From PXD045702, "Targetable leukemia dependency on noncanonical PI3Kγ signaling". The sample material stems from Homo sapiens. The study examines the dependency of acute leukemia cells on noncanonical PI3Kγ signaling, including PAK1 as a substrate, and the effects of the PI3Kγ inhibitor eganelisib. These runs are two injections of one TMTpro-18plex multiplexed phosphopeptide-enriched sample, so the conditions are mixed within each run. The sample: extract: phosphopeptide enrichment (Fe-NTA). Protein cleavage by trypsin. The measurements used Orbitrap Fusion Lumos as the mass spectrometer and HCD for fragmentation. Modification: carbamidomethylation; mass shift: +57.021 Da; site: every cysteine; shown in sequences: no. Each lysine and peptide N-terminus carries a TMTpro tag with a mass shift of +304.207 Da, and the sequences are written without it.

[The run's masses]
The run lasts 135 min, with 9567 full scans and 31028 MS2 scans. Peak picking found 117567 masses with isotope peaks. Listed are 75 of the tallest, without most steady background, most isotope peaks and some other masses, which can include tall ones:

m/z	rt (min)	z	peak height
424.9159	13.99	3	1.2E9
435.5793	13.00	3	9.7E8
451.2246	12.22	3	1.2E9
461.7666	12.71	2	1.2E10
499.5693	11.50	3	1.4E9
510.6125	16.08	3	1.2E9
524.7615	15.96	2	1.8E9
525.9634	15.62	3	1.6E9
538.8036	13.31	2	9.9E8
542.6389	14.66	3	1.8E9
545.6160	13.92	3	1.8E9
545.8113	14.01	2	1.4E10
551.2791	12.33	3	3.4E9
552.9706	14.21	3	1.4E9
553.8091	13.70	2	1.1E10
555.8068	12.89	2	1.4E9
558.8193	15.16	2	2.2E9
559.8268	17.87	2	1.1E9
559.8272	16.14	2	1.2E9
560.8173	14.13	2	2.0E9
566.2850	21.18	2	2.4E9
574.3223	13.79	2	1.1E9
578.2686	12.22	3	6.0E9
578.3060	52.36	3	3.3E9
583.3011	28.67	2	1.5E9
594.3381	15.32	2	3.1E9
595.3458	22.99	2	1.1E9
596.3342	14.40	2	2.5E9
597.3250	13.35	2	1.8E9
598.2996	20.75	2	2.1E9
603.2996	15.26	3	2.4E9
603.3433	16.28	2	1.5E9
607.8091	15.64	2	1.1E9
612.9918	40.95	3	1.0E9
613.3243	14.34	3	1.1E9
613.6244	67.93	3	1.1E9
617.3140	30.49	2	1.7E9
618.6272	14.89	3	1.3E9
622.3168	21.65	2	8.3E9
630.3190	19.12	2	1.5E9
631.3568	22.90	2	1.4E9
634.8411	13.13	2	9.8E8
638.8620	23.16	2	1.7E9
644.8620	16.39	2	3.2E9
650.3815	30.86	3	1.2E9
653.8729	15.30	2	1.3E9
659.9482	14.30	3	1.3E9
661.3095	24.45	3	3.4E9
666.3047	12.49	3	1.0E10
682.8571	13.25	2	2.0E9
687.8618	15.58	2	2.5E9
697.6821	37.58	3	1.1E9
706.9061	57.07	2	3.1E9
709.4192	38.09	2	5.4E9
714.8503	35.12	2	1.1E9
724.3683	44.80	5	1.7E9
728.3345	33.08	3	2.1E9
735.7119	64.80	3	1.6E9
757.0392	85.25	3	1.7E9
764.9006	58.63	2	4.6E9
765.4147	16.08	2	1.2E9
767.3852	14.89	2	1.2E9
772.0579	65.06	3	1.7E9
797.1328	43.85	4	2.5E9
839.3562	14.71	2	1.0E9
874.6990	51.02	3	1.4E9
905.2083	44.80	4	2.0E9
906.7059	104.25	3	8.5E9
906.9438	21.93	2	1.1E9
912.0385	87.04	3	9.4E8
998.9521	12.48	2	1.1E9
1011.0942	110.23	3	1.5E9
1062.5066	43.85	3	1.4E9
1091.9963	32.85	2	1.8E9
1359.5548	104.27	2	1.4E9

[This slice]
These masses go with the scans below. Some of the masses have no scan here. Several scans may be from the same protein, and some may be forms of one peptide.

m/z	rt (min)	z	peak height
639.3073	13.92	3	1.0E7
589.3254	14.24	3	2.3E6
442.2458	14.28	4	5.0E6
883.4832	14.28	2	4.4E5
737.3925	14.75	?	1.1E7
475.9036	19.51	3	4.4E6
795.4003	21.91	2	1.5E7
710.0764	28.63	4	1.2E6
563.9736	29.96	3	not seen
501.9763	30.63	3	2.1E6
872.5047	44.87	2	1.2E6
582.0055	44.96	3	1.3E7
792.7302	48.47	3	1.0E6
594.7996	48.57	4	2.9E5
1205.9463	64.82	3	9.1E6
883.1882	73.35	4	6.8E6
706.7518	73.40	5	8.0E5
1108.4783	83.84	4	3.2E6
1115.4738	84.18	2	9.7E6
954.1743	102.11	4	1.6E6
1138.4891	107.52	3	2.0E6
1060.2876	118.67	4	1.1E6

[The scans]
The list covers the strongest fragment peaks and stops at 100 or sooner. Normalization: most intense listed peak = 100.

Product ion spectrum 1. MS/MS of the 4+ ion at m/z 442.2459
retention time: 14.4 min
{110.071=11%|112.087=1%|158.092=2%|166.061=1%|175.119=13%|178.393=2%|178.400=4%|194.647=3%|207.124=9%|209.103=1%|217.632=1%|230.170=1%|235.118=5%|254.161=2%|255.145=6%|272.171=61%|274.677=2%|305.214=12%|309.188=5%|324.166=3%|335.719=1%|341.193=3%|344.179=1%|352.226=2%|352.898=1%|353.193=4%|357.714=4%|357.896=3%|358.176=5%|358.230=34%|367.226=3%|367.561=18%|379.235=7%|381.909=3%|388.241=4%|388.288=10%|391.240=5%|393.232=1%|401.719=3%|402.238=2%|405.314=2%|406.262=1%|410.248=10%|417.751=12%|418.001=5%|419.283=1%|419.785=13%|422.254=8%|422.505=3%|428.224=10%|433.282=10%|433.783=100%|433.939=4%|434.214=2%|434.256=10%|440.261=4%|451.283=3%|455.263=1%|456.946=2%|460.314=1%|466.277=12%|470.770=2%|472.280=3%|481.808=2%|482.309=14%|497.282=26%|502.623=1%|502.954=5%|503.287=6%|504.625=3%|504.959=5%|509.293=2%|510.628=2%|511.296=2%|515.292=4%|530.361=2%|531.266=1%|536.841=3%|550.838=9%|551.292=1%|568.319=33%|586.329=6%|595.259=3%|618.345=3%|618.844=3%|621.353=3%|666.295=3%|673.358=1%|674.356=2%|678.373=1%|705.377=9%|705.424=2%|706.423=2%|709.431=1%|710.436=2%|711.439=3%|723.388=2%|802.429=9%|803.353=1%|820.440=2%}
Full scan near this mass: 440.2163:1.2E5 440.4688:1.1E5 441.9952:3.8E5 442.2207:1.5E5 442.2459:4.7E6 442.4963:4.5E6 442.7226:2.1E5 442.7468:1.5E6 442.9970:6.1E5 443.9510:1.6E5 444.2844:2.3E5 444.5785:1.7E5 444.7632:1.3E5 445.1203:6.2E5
Annotated peaks: 110.071 imm(H); 112.087 imm(R-NH3); 158.092 y(1)-NH3; 175.119 y(1); 207.124 int. PH-CO; 209.103 int. HA; 235.118 int. PH; 254.161 y(2)-H2O; 255.145 y(2)-NH3; 272.171 y(2); 305.214 cleaved tag; 341.193 y(3)-H3PO4; 353.193 y(7)-H3PO4^2; 367.561 b(4)^3; 391.240 b(5)^3; 401.719 y(8)-H3PO4^2; 406.262 a(1); 410.248 b(6)^3; 417.751 parent-H3PO4^4; 418.001 parent-H3PO4^4 iso1; 433.783 b(2)^2; 434.256 b(1); 440.261 y(4)-H3PO4; 482.309 b(3)^2; 497.282 y(5)-H3PO4; 530.361 int. KP; 550.838 b(4)^2; 568.319 y(6)-H3PO4; 595.259 y(5); 666.295 y(6); 705.377 y(7)-H3PO4; 802.429 y(8)-H3PO4; 803.353 y(7)
Possible sequences: {"EKPHAGVS(+79.97)PR": "very strong, 99%"}

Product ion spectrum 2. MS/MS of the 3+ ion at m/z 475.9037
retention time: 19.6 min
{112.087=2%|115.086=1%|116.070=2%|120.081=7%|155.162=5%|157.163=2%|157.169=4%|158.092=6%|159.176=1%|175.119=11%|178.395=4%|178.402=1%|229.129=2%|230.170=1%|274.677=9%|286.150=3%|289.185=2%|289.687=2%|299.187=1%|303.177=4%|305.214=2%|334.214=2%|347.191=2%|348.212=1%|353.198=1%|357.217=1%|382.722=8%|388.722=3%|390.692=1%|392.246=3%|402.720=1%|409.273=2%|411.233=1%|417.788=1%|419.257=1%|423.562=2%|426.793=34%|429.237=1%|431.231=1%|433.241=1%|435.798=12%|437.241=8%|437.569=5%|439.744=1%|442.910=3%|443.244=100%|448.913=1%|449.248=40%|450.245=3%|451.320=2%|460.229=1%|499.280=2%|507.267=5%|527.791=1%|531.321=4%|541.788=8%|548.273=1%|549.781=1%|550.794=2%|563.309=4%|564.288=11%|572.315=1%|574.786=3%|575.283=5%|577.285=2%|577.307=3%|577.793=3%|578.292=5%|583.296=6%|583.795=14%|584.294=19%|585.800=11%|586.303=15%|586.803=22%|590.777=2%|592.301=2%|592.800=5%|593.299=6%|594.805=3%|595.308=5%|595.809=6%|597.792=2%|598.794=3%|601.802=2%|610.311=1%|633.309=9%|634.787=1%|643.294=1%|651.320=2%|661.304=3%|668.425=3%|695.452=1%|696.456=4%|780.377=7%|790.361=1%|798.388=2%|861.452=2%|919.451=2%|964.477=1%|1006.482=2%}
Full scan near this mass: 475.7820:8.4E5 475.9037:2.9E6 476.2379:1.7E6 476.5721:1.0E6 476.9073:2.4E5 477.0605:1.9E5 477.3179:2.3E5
Annotated peaks: 112.087 imm(R-NH3); 120.081 imm(F); 158.092 y(1)-NH3; 175.119 y(1); 229.129 y(2)-NH3; 274.677 b(2)^2; 286.150 y(3)-NH3; 303.177 y(3); 305.214 cleaved tag; 348.212 b(3)^2; 382.722 b(4)-H3PO4^2; 390.692 y(8)-H3PO4^2; 392.246 b(1); 411.233 b(5)-H3PO4^2; 439.744 b(6)-H3PO4^2; 443.244 parent-H3PO4^3; 450.245 y(4); 507.267 y(5); 531.321 b(2)-NH3; 541.788 b(8)-H3PO4^2; 564.288 y(6); 577.307 b(9)-H3PO4^2; 590.777 b(8)^2; 633.309 y(7)-H3PO4; 780.377 y(8)-H3PO4
Possible sequences: {"SRFS(+79.97)GGFGAR": "very strong, 99%"}

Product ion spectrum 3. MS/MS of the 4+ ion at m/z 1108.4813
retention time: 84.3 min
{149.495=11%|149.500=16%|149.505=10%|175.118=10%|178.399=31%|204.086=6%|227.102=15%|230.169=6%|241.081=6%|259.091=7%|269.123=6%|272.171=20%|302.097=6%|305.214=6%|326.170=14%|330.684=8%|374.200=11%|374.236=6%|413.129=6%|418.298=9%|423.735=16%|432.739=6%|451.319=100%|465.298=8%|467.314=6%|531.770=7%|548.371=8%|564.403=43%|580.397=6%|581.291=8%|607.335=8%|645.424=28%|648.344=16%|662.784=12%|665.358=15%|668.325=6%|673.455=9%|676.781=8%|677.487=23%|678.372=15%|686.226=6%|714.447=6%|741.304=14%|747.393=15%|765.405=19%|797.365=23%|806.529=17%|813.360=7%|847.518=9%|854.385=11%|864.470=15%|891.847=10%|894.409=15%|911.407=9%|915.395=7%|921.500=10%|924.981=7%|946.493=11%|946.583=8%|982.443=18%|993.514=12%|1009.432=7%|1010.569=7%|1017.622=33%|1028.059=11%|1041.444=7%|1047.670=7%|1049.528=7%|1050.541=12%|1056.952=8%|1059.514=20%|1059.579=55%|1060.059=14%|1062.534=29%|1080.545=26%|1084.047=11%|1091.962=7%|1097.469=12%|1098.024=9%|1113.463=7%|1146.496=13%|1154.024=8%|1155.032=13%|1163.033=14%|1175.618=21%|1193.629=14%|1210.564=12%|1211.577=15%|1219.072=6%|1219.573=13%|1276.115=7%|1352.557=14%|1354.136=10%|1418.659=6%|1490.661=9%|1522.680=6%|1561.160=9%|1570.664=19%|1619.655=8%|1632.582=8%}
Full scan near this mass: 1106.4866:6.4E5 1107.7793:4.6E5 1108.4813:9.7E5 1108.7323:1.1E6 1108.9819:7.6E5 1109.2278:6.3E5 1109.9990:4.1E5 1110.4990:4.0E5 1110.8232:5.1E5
Annotated peaks: 175.118 y(1); 272.171 y(2); 305.214 cleaved tag; 326.170 int. PEV; 607.335 b(3); 648.344 y(5); 678.372 b(4); 747.393 b(5)-H2O; 765.405 b(5); 864.470 b(6); 894.409 y(7); 915.395 y(16)^2; 993.514 b(7); 1009.432 y(8); 1056.952 y(19)^2; 1062.534 b(8)-H2O; 1080.545 b(8); 1146.496 y(9); 1175.618 b(9)-H2O; 1193.629 b(9); 1490.661 y(13)
Possible sequences: {"SQSASVESIPEVLEECTS(+79.97)PADHSDSASVHDMDYVNPR at M+1": "moderate, 80%", "SQSASVESIPEVLEECT(+79.97)SPADHSDSASVHDMDYVNPR at M+1": "very weak, 5%"}

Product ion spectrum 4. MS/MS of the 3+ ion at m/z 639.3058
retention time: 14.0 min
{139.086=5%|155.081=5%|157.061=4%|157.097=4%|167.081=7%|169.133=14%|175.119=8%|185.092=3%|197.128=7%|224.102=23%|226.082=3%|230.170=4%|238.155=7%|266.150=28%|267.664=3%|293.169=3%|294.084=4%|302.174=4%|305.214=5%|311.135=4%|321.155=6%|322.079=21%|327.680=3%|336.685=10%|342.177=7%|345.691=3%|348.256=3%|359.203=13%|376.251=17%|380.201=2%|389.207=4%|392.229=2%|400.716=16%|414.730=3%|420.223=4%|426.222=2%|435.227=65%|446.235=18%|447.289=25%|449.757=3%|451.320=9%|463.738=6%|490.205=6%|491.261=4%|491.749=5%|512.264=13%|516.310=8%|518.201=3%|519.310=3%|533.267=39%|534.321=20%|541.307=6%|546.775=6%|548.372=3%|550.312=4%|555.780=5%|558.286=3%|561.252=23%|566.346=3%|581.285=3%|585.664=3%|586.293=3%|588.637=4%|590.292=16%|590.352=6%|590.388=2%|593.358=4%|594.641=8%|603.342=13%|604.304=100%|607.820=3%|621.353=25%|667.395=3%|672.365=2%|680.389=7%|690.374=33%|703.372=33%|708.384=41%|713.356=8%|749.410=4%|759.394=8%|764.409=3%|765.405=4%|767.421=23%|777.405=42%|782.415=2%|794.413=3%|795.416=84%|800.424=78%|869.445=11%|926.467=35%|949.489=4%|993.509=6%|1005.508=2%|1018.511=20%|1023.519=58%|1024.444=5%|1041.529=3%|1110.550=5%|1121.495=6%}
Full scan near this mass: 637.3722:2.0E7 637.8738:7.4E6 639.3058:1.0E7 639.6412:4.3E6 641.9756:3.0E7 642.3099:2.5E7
Annotated peaks: 155.081 int. PG; 157.097 int. SP-CO; 167.081 int. SP-H2O; 169.133 int. PV-CO; 175.119 y(1); 185.092 int. SP; 197.128 int. PV; 305.214 cleaved tag; 322.079 int. PGS(+79.97); 342.177 y(3)-NH3; 348.256 a(1); 359.203 y(3); 376.251 b(1); 400.716 y(8)^2; 435.227 y(9)-H3PO4^2; 446.235 y(4); 447.289 b(2); 463.738 y(10)-H3PO4^2; 512.264 y(11)-H3PO4^2; 516.310 b(3)-H2O; 518.201 int. PGS(+79.97)PV; 533.267 y(5); 534.321 b(3); 555.780 y(12)-H3PO4^2; 561.252 y(11)^2; 586.293 y(6)-H2O; 593.358 a(4); 603.342 b(4)-H2O; 604.304 y(6); 621.353 b(4); 680.389 a(5); 690.374 b(5)-H2O; 703.372 y(7); 708.384 b(5); 767.421 a(6); 777.405 b(6)-H2O; 782.415 y(8)-H2O; 795.416 b(6); 800.424 y(8); 869.445 y(9)-H3PO4; 926.467 y(10)-H3PO4; 949.489 b(8); 1018.511 b(9)-H3PO4; 1023.519 y(11)-H3PO4; 1024.444 y(10); 1110.550 y(12)-H3PO4; 1121.495 y(11)
Possible sequences: {"AASSSSPGS(+79.97)PVASSPSR": "very strong, 99%"}

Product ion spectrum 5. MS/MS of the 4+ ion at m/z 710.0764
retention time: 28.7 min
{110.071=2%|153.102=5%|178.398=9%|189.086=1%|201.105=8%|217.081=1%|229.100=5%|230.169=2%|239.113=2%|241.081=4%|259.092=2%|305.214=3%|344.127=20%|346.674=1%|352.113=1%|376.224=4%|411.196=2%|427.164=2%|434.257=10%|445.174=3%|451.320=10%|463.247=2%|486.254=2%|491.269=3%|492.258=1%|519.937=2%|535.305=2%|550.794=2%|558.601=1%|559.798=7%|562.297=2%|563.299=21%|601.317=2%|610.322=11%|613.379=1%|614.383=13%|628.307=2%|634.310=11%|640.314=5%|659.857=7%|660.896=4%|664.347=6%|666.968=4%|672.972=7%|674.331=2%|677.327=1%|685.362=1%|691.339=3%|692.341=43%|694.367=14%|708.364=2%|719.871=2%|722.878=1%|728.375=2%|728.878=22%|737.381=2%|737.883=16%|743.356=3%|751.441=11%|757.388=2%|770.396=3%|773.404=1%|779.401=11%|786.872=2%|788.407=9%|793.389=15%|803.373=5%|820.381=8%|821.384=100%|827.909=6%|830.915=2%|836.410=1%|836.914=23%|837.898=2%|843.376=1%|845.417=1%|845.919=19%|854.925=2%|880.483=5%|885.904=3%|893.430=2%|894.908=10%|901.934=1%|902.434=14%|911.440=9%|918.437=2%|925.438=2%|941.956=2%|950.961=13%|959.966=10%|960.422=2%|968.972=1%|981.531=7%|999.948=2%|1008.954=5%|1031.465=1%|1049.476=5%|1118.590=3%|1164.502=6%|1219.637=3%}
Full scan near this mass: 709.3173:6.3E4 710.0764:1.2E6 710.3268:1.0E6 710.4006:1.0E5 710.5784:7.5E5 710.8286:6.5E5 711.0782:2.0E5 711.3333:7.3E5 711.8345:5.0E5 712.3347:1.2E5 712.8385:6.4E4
Annotated peaks: 110.071 imm(H); 189.086 int. TS; 201.105 int. PM-CO; 217.081 int. DT; 229.100 int. PM; 239.113 int. TH; 241.081 int. EE-H2O; 259.092 int. EE; 305.214 cleaved tag; 344.127 int. PMD; 376.224 y(3)^2; 434.257 b(1); 445.174 int. PMDT; 451.320 y(1); 491.269 y(5)^2; 535.305 a(2); 550.794 y(6)-H2O^2; 558.601 y(11)^3; 559.798 y(6)^2; 563.299 b(2); 601.317 y(7)-H2O^2; 610.322 y(7)^2; 614.383 y(2); 659.857 y(8)^2; 664.347 a(3); 672.972 y(14)^3; 674.331 b(3)-H2O; 692.341 b(3); 694.367 y(9)-H3PO4^2; 737.883 y(10)-H3PO4^2; 743.356 y(9)^2; 751.441 y(3); 786.872 y(10)^2; 788.407 y(11)-H3PO4^2; 793.389 a(4); 803.373 b(4)-H2O; 821.384 b(4); 845.919 y(12)-H3PO4^2; 880.483 y(4); 885.904 y(12)-H2O^2; 894.908 y(12)^2; 911.440 y(13)-H3PO4^2; 918.437 b(5); 959.966 y(14)-H3PO4^2; 960.422 y(13)^2; 981.531 y(5); 999.948 y(14)-H2O^2; 1008.954 y(14)^2; 1031.465 b(6)-H2O; 1049.476 b(6); 1118.590 y(6); 1164.502 b(7); 1219.637 y(7)
Possible sequences: {"EEEEPMDTSS(+79.97)VTHTEHYK": "strong, 95%"}

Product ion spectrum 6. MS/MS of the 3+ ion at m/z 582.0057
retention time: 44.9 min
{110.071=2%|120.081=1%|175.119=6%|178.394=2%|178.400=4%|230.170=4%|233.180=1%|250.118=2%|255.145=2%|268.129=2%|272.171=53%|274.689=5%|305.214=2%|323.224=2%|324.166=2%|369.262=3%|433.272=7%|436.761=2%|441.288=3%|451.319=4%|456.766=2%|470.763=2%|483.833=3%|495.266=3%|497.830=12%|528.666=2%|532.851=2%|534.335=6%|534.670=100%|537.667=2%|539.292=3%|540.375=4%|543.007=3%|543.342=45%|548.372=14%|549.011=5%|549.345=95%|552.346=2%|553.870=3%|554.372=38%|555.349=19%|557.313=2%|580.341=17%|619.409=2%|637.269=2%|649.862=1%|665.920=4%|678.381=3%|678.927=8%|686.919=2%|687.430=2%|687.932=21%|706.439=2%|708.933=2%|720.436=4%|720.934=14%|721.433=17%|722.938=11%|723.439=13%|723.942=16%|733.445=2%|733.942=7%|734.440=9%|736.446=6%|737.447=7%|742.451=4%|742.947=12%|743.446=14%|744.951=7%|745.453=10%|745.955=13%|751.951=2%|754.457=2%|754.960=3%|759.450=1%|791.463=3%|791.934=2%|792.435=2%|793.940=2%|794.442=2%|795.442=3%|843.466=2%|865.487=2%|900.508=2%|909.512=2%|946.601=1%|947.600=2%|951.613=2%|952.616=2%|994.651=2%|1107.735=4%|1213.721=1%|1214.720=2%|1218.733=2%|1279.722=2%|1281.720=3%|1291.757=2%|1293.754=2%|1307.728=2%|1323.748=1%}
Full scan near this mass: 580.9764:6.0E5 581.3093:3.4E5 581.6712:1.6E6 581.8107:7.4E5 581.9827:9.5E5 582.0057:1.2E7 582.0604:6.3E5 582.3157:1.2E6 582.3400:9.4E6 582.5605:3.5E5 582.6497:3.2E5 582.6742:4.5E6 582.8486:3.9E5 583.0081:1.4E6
Annotated peaks: 175.119 y(1); 255.145 y(2)-NH3; 272.171 y(2); 305.214 cleaved tag; 369.262 b(1)^2; 441.288 b(3)^2; 497.830 b(4)^2; 539.292 y(5)-H3PO4; 549.345 parent-H3PO4^3; 554.372 b(5)^2; 637.269 y(5); 687.932 b(8)-H3PO4^2; 909.512 y(9)-H3PO4; 994.651 b(4); 1107.735 b(5)
Possible sequences: {"KGSLLPTS(+79.97)PR": "very strong, 98%"}

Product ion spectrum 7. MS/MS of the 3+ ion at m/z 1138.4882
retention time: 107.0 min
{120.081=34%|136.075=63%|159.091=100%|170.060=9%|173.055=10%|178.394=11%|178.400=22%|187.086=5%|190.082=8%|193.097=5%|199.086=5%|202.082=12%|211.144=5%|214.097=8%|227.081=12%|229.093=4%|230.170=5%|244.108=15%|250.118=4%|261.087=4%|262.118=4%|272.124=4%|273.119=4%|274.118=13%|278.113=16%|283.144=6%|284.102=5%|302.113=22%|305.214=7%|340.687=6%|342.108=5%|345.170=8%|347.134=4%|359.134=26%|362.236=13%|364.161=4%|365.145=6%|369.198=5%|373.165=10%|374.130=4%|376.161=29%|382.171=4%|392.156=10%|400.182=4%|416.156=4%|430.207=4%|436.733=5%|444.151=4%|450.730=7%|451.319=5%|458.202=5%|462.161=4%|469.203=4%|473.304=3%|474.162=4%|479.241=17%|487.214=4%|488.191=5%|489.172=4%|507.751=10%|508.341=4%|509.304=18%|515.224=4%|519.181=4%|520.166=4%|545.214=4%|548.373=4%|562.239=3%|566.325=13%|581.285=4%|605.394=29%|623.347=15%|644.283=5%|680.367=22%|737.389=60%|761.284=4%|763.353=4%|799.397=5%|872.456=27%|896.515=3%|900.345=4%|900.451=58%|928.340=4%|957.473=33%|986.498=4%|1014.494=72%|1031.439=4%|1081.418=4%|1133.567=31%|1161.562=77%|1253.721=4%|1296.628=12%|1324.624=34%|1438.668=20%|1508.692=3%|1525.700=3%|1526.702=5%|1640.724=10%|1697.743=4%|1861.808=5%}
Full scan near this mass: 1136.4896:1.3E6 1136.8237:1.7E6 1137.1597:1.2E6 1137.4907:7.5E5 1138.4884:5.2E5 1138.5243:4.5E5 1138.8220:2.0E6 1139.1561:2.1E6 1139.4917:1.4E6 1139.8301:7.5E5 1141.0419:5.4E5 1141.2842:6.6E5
Annotated peaks: 120.081 imm(F); 136.075 imm(Y); 159.091 imm(W); 173.055 y(2)-NH3; 190.082 y(2); 202.082 int. NS; 229.093 int. GGN; 244.108 int. WG; 250.118 int. YN-CO; 262.118 int. FGG; 272.124 int. GVD; 273.119 int. SQG; 274.118 int. DW-CO; 278.113 int. YN; 302.113 int. DW; 305.214 cleaved tag; 345.170 int. WW-CO; 347.134 int. YNS-H2O; 359.134 y(3)-NH3; 362.236 b(1); 365.145 int. YNS; 373.165 int. WW; 374.130 int. NSDG; 376.161 y(3); 392.156 int. NYN; 400.182 int. QGVD; 458.202 int. GVDW; 488.191 int. DWW; 509.304 b(2); 545.214 y(4)-NH3; 562.239 y(4); 566.325 b(3); 623.347 b(4); 680.367 b(5); 737.389 b(6); 872.456 a(7); 900.451 b(7); 957.473 b(8); 986.498 a(9); 1014.494 b(9); 1133.567 a(10); 1161.562 b(10); 1296.628 a(11); 1324.624 b(11); 1438.668 b(12); 1525.700 b(13); 1526.702 b(13) iso1; 1640.724 b(14); 1697.743 b(15)
Possible sequences: {"GFGGGGYGGFYNSDGYGGNYNSQGVDWWGN": "very strong, 99%"}

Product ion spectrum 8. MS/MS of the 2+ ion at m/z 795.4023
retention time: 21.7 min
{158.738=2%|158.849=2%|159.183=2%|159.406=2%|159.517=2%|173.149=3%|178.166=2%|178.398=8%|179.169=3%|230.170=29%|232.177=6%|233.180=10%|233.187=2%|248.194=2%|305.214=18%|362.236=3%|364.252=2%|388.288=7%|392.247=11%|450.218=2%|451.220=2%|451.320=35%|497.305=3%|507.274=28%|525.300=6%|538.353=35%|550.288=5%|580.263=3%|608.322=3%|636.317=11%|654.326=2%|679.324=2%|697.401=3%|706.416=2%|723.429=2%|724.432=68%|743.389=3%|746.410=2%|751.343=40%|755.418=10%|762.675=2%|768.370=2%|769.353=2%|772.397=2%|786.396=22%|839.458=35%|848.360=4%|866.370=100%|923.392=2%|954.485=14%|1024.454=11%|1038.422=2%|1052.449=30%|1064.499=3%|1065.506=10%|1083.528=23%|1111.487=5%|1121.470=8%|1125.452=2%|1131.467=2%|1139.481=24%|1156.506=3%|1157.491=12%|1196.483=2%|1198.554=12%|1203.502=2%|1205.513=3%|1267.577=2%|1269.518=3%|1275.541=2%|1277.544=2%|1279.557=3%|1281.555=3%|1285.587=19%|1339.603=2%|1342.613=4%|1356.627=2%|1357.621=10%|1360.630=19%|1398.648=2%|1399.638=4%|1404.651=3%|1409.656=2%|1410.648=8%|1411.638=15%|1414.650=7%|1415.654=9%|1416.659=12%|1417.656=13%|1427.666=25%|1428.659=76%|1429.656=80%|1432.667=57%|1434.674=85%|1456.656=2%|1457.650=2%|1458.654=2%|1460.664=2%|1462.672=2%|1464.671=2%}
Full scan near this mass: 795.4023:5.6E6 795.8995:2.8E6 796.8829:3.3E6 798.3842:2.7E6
Annotated peaks: 305.214 cleaved tag; 364.252 a(1); 392.247 b(1); 451.320 y(1); 507.274 b(2); 538.353 y(2); 608.322 a(3); 636.317 b(3); 706.416 y(3)-H2O; 724.432 y(3); 751.343 b(4); 786.396 parent-H2O^2; 839.458 y(4); 848.360 b(5)-H2O; 866.370 b(5); 954.485 y(5); 1024.454 a(6); 1052.449 b(6); 1083.528 y(6); 1111.487 a(7); 1121.470 b(7)-H2O; 1139.481 b(7); 1198.554 y(7)
Possible sequences: {"SDEDDWSK": "very strong, 99%"}

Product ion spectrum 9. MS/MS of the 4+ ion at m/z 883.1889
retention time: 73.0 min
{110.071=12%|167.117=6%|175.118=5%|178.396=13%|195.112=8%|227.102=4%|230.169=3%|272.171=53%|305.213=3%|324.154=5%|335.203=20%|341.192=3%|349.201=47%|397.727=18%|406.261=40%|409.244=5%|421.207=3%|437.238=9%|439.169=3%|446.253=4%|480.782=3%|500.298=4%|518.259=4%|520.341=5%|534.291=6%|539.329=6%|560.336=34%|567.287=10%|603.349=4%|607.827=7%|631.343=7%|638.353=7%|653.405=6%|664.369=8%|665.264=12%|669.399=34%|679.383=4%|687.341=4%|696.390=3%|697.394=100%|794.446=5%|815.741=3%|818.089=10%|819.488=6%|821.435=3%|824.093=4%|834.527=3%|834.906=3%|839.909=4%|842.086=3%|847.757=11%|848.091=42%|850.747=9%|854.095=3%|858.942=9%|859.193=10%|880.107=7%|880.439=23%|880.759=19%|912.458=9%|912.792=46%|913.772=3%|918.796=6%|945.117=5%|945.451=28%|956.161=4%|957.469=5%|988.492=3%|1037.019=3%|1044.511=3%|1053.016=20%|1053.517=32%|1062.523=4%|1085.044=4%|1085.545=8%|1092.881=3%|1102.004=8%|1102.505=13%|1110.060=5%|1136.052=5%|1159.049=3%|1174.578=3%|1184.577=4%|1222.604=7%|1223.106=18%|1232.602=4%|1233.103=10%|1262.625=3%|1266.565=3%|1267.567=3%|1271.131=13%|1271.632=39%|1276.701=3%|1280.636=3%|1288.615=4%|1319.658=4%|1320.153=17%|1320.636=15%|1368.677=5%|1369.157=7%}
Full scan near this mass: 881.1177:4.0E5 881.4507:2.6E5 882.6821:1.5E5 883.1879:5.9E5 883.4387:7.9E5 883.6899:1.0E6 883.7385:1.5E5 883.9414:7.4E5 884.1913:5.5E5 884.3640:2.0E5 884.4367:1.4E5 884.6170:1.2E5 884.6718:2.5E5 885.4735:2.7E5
Annotated peaks: 110.071 imm(H); 167.117 int. PP-CO; 175.118 y(1); 195.112 int. PP; 227.102 int. PE; 272.171 y(2); 305.213 cleaved tag; 324.154 int. PPE; 341.192 y(3)-H3PO4; 349.201 b(4)^2; 397.727 b(5)^2; 406.261 b(1); 421.207 int. PPPE; 437.238 int. PPEI; 439.169 y(3); 446.253 b(6)^2; 500.298 y(6)-H3PO4^2; 518.259 int. PPPPE; 534.291 int. PPPEI; 560.336 b(3); 567.287 y(5)-H3PO4; 607.827 b(9)^2; 631.343 int. PPPPEI; 638.353 y(8)-H3PO4^2; 664.369 b(10)^2; 665.264 y(5); 669.399 a(4); 679.383 b(4)-H2O; 687.341 y(8)^2; 697.394 b(4); 794.446 b(5); 839.909 y(12)-H3PO4^2; 945.117 y(22)^3; 1053.016 y(16)-H3PO4^2; 1053.517 y(16)-H3PO4^2 iso1; 1102.004 y(16)^2; 1102.505 y(16)^2 iso1; 1222.604 y(19)-H3PO4^2; 1223.106 y(19)-H3PO4^2 iso1; 1271.131 y(20)-H3PO4^2; 1271.632 y(20)-H3PO4^2 iso1; 1319.658 y(21)-H3PO4^2
Possible sequences: {"TPGHPPPPEIPSELGACDFEKPES(+79.97)PR": "very strong, 99%"}

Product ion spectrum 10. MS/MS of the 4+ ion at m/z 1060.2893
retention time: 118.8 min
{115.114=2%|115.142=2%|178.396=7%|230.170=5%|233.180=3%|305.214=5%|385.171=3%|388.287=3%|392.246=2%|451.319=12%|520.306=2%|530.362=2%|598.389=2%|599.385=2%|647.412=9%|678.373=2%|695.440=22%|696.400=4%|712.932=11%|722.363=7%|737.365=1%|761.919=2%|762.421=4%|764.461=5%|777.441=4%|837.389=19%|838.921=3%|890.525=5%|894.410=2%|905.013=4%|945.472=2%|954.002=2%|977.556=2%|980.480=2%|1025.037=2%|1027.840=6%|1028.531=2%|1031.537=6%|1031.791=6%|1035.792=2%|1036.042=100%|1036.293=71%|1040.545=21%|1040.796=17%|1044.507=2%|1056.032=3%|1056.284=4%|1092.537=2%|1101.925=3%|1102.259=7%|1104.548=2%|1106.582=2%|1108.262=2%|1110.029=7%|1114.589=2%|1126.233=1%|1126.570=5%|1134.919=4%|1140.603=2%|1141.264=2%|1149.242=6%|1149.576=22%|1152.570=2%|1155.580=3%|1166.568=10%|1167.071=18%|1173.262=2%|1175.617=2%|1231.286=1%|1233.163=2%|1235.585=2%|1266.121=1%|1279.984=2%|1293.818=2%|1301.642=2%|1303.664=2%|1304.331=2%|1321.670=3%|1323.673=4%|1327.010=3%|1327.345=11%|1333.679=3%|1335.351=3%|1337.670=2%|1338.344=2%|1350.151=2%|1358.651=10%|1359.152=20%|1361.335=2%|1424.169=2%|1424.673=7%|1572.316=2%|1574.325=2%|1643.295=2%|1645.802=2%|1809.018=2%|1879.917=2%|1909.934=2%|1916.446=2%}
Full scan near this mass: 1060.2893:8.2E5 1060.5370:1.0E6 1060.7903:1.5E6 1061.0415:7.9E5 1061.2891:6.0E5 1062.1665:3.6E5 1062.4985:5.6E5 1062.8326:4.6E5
Annotated peaks: 305.214 cleaved tag; 385.171 int. PTAD; 392.246 b(1); 451.319 y(1); 520.306 b(2); 598.389 y(2); 647.412 y(6)-H3PO4^2; 695.440 y(3); 696.400 y(6)^2; 712.932 y(7)-H3PO4^2; 722.363 b(4); 761.919 y(7)^2; 762.421 y(7)^2 iso1; 764.461 y(4)-H3PO4; 837.389 b(5); 838.921 b(12)^2; 894.410 b(6); 905.013 y(11)-H3PO4^2; 954.002 y(11)^2; 980.480 b(15)^2; 1035.792 parent-H3PO4^4; 1044.507 b(16)^2; 1056.032 parent-NH3^4; 1056.284 parent-NH3^4 iso1; 1104.548 b(8); 1110.029 b(17)^2; 1126.233 b(25)^3; 1126.570 b(25)^3 iso1; 1166.568 b(18)^2; 1167.071 b(18)^2 iso1; 1235.585 b(9); 1293.818 y(6)-H3PO4; 1350.151 b(22)-NH3^2; 1358.651 b(22)^2; 1359.152 b(22)^2 iso1; 1424.169 b(23)^2; 1424.673 b(23)^2 iso1; 1809.018 y(11)-H3PO4
Possible sequences: {"SQSDDGPIMWVRPGEQMIPTADMPKS(+79.97)PFK": "very strong, 99%"}

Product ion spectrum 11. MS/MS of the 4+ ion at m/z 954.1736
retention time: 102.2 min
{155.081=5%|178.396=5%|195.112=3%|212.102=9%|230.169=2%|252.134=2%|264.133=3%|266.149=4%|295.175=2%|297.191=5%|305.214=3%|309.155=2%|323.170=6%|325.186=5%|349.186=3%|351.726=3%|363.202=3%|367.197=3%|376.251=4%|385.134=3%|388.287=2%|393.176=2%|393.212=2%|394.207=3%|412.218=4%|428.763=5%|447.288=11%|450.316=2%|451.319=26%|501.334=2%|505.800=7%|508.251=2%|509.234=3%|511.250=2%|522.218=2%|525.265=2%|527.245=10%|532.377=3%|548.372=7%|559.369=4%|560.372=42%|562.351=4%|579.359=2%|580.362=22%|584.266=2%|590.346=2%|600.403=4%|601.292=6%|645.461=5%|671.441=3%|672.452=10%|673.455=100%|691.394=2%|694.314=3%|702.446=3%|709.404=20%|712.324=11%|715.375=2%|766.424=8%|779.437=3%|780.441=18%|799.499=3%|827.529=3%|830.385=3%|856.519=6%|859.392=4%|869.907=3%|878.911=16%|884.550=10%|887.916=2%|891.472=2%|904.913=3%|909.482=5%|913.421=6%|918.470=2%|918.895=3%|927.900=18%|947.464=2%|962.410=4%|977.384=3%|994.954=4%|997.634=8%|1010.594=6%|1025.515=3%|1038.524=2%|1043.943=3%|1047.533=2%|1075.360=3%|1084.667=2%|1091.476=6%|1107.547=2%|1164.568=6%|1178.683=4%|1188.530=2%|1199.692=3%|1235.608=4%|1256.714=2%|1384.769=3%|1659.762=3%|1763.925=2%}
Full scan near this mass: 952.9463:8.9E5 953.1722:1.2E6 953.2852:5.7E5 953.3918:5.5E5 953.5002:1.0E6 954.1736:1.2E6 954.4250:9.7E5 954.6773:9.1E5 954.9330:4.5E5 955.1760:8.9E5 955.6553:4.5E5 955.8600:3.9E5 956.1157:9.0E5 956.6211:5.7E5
Annotated peaks: 155.081 int. PG; 195.112 int. PP; 212.102 int. PGG; 305.214 cleaved tag; 325.186 int. IPGG; 376.251 b(1); 412.218 int. PGGLS; 447.288 b(2); 451.319 y(1); 511.250 y(6)-NH3^2; 527.245 int. PGGLSD; 532.377 a(3); 560.372 b(3); 562.351 y(2)-H2O; 580.362 y(2); 645.461 a(4); 673.455 b(4); 691.394 y(3)-H2O; 709.404 y(3); 780.441 y(4); 827.529 b(6); 884.550 b(7); 891.472 y(5)-H2O; 909.482 y(5); 927.900 y(14)-H3PO4^2; 997.634 b(8); 1038.524 y(6); 1084.667 b(9); 1107.547 y(7)-H3PO4; 1164.568 y(8)-H3PO4; 1199.692 b(10); 1235.608 y(9)-H3PO4; 1256.714 b(11); 1384.769 b(12); 1763.925 b(15)-H3PO4
Possible sequences: {"AALIPGGLSDGQFYS(+79.97)PPES(+79.97)EAGS(+79.97)EEAEEK": "strong, 95%"}

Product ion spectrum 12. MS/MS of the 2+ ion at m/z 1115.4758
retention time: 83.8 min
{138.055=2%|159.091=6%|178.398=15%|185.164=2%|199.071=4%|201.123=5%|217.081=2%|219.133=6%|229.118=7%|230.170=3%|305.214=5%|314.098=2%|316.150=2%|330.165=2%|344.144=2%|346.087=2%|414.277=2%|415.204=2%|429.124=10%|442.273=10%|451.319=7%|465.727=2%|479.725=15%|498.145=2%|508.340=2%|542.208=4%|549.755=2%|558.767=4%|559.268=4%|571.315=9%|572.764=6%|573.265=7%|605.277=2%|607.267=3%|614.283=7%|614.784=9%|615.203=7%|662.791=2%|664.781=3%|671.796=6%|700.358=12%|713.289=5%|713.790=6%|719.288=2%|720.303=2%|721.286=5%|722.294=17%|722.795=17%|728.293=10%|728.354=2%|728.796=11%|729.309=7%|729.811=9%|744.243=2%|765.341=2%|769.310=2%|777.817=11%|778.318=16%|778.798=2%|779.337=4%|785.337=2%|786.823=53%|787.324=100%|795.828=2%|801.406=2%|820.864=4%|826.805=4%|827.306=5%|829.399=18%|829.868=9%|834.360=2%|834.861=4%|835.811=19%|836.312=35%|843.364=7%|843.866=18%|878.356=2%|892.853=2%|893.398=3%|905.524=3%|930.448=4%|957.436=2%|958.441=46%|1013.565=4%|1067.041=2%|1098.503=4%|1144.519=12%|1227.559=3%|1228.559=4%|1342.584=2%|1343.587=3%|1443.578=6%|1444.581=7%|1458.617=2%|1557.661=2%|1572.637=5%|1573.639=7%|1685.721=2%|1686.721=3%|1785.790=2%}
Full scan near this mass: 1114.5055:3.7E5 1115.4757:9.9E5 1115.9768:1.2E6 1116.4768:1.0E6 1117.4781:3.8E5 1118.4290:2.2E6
Annotated peaks: 159.091 imm(W); 201.123 y(2)-H2O; 219.133 y(2); 305.214 cleaved tag; 316.150 int. VES; 330.165 y(3)-H2O; 344.144 int. DDL; 346.087 int. DDD; 414.277 a(1); 442.273 b(1); 571.315 b(2); 614.283 b(7)-H3PO4^2; 614.784 b(7)-H3PO4^2 iso1; 671.796 b(8)-H3PO4^2; 700.358 b(3); 729.309 b(9)-H3PO4^2; 729.811 b(9)-H3PO4^2 iso1; 786.823 b(10)-H3PO4^2; 787.324 b(10)-H3PO4^2 iso1; 801.406 a(4); 826.805 b(10)-H2O^2; 827.306 b(10)-H2O^2 iso1; 829.399 b(4); 835.811 b(10)^2; 836.312 b(10)^2 iso1; 843.364 b(11)-H3PO4^2; 930.448 a(5); 958.441 b(5); 1144.519 b(6); 1227.559 b(7)-H3PO4; 1228.559 b(7)-H3PO4 iso1; 1342.584 b(8)-H3PO4; 1343.587 b(8)-H3PO4 iso1; 1572.637 b(10)-H3PO4; 1573.639 b(10)-H3PO4 iso1; 1685.721 b(11)-H3PO4; 1686.721 b(11)-H3PO4 iso1
Possible sequences: {"HEEEEWT(+79.97)DDDLVESL": "very strong, 99%"}

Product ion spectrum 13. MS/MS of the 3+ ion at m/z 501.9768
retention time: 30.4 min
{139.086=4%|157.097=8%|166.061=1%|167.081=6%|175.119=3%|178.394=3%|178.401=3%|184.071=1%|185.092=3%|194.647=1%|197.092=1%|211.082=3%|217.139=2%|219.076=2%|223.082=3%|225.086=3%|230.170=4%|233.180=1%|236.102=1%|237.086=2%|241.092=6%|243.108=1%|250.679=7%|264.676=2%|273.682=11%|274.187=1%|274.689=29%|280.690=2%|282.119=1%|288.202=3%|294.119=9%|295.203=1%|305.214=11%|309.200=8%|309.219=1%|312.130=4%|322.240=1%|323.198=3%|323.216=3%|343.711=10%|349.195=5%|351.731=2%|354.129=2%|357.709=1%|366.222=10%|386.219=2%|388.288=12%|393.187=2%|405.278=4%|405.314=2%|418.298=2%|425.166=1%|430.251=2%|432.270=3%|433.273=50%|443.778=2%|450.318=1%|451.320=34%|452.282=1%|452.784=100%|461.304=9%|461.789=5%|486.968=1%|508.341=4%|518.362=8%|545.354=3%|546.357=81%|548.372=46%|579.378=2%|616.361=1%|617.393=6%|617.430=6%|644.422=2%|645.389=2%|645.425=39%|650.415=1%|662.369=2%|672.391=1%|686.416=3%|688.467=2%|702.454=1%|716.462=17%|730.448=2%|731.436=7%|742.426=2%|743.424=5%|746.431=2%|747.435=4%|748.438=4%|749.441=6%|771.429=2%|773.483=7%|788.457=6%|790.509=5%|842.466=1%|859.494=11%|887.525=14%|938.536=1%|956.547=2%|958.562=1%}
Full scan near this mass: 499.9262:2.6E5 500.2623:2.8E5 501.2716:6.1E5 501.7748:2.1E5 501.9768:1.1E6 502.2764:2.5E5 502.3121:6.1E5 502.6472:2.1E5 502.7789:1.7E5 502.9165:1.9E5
Annotated peaks: 305.214 cleaved tag; 386.219 y(4)-NH3^2; 405.278 a(1); 433.273 b(1); 451.320 y(1); 518.362 a(2); 546.357 b(2); 617.393 b(3); 688.467 a(4); 716.462 b(4); 771.429 y(4)-NH3; 788.457 y(4); 887.525 y(5); 958.562 y(6)
Possible sequences: {"QLAVAHEK": "very strong, 98%"}

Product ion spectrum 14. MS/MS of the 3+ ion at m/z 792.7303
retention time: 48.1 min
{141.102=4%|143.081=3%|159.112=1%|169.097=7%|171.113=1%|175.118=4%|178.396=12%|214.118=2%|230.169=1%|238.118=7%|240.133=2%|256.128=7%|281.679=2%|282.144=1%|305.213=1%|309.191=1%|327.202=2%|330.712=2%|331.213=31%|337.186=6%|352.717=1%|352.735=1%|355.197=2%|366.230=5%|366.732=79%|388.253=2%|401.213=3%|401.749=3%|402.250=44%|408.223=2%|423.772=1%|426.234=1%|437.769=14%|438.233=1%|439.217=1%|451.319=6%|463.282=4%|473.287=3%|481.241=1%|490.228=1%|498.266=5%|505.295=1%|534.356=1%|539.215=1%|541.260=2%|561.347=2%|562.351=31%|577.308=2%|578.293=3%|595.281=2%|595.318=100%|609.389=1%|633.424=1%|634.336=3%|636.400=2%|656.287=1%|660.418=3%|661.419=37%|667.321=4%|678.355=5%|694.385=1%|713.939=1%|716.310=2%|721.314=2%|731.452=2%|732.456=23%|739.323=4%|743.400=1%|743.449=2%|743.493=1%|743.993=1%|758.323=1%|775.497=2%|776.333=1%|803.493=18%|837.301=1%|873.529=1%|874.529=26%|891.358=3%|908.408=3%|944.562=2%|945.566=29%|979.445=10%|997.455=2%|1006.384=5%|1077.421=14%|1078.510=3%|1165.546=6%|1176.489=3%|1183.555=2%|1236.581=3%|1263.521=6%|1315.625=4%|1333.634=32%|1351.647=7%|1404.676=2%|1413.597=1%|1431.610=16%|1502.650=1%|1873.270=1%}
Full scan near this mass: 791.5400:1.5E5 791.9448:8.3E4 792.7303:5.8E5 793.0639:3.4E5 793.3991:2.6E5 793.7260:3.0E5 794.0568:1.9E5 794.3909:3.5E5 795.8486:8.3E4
Annotated peaks: 141.102 int. AP-CO; 143.081 int. AA; 169.097 int. AP; 171.113 int. AV; 175.118 y(1); 214.118 int. AAA; 238.118 int. PAS-H2O; 240.133 int. AAP; 256.128 int. PAS; 305.213 cleaved tag; 355.197 int. PASV; 401.213 y(3); 426.234 int. PASVA; 463.282 b(2); 481.241 y(4)-NH3; 490.228 y(9)-H3PO4^2; 498.266 y(4); 534.356 a(3); 539.215 y(9)^2; 541.260 int. PASVAD; 562.351 b(3); 577.308 y(5)-H2O; 578.293 y(5)-NH3; 595.318 y(5); 633.424 a(4); 661.419 b(4); 667.321 y(13)-H3PO4^2; 678.355 y(6)-H3PO4; 716.310 y(13)^2; 732.456 b(5); 758.323 y(6)-H2O; 775.497 a(6); 776.333 y(6); 803.493 b(6); 874.529 b(7); 891.358 y(7); 908.408 y(8)-H3PO4; 945.566 b(8); 979.445 y(9)-H3PO4; 1006.384 y(8); 1077.421 y(9); 1078.510 y(10)-H3PO4; 1165.546 y(11)-H3PO4; 1176.489 y(10); 1236.581 y(12)-H3PO4; 1263.521 y(11); 1333.634 y(13)-H3PO4; 1404.676 y(14)-H3PO4; 1413.597 y(13)-H2O; 1431.610 y(13); 1502.650 y(14)
Possible sequences: {"SAVVAAAAPASVADDT(+79.97)PPPER": "very strong, 99%"}

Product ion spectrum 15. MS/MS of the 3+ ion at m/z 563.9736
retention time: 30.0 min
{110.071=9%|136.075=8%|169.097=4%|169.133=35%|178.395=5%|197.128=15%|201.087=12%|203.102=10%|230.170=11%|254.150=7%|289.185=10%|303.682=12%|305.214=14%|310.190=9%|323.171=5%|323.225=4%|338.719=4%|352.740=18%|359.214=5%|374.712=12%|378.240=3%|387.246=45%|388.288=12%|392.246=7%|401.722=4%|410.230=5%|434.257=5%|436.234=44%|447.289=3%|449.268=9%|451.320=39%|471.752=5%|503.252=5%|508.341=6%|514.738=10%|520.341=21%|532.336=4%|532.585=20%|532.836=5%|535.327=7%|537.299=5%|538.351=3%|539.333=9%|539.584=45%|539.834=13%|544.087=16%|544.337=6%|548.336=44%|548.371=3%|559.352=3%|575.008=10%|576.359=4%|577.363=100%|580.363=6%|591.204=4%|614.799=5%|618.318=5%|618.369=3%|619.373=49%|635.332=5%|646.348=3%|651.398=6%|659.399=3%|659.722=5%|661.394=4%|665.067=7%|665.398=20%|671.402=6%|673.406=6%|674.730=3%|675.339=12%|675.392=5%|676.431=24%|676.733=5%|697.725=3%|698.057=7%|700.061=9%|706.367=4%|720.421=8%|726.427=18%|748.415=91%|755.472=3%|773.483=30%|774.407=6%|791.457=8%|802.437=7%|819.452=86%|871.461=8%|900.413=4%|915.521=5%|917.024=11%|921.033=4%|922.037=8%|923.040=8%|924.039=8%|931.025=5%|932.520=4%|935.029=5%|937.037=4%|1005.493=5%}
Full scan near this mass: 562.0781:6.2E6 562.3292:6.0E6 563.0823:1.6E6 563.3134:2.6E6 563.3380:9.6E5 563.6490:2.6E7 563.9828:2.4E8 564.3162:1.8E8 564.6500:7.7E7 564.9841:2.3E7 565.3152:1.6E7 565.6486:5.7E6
Annotated peaks: 169.097 int. AP; 169.133 int. PV-CO; 197.128 int. PV; 201.087 int. AE; 254.150 int. PVG; 289.185 y(3)-H3PO4^2; 305.214 cleaved tag; 338.719 y(4)-H3PO4^2; 387.246 y(5)-H3PO4^2; 392.246 b(1); 436.234 y(5)^2; 449.268 b(2); 451.320 y(1); 471.752 y(6)^2; 520.341 a(3); 548.336 b(3); 577.363 y(3)-H3PO4; 618.318 y(2); 619.373 b(4); 675.339 y(3); 676.431 y(4)-H3PO4; 720.421 a(5); 748.415 b(5); 773.483 y(5)-H3PO4; 774.407 y(4); 791.457 a(6); 819.452 b(6); 871.461 y(5)
Possible sequences: {"SGVAEAPVGS(+79.97)K": "very strong, 99%"}

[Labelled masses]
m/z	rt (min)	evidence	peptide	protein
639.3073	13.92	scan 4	AASSSSPGS(+79.97)PVASSPSR	GBF1
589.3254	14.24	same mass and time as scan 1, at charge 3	EKPHAGVS(+79.97)PR	RSBN1
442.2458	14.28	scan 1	EKPHAGVS(+79.97)PR	RSBN1
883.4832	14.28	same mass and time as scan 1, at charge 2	EKPHAGVS(+79.97)PR	RSBN1
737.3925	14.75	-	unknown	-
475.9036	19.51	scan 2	SRFS(+79.97)GGFGAR	DDX3X
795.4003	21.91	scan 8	SDEDDWSK	DDX3X
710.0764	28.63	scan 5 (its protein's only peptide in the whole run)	EEEEPMDTSS(+79.97)VTHTEHYK	HNRNPR (rests on one peptide)
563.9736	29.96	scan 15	SGVAEAPVGS(+79.97)K	BRD8 (or a close relative)
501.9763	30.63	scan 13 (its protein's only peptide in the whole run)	QLAVAHEK	ETFDH (rests on one peptide)
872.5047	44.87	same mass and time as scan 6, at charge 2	KGSLLPTS(+79.97)PR	BRD8 (or a close relative)
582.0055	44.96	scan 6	KGSLLPTS(+79.97)PR	BRD8 (or a close relative)
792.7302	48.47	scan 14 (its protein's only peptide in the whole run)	SAVVAAAAPASVADDT(+79.97)PPPER	CXXC5 (rests on one peptide)
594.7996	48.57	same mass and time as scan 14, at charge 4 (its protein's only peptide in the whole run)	SAVVAAAAPASVADDT(+79.97)PPPER	CXXC5 (rests on one peptide)
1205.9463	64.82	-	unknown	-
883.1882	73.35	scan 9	TPGHPPPPEIPSELGACDFEKPES(+79.97)PR	GBF1
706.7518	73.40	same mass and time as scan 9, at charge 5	TPGHPPPPEIPSELGACDFEKPES(+79.97)PR	GBF1
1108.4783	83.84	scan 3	SQSASVESIPEVLEECTS(+79.97)PADHSDSASVHDMDYVNPR at M+1 (site uncertain)	GBF1
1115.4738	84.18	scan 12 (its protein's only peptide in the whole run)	HEEEEWT(+79.97)DDDLVESL	CCNH (rests on one peptide)
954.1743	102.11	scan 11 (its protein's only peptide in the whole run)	AALIPGGLSDGQFYS(+79.97)PPES(+79.97)EAGS(+79.97)EEAEEK	STARD3NL (rests on one peptide)
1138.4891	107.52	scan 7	GFGGGGYGGFYNSDGYGGNYNSQGVDWWGN	DDX3X (or a close relative)
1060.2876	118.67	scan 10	SQSDDGPIMWVRPGEQMIPTADMPKS(+79.97)PFK	RSBN1

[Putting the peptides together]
- Scans 1 and 10: 2 peptides of Lysine-specific demethylase 9 (RSBN1, Q5VWQ0). These scans cover residues 74-83 and 522-550 of its 802 residues.
- Scans 2, 7 and 8: 3 peptides of ATP-dependent RNA helicase DDX3X (DDX3X, O00571). These scans cover residues 131-138, 591-600 and 633-662 of its 662 residues. 1 of the peptides could also come from a close relative.
- Scans 3, 4 and 9: 3 peptides of Golgi-specific brefeldin A-resistance guanine nucleotide exchange factor 1 (GBF1, Q92538). These scans cover residues 346-382 and 1751-1793 of its 1860 residues.
- Scans 6 and 15: 2 peptides of Isoform 2 of Bromodomain-containing protein 8 (BRD8, Q9H0E9-2). These scans cover residues 277-286 and 447-457 of its 951 residues. Each could also come from a close relative.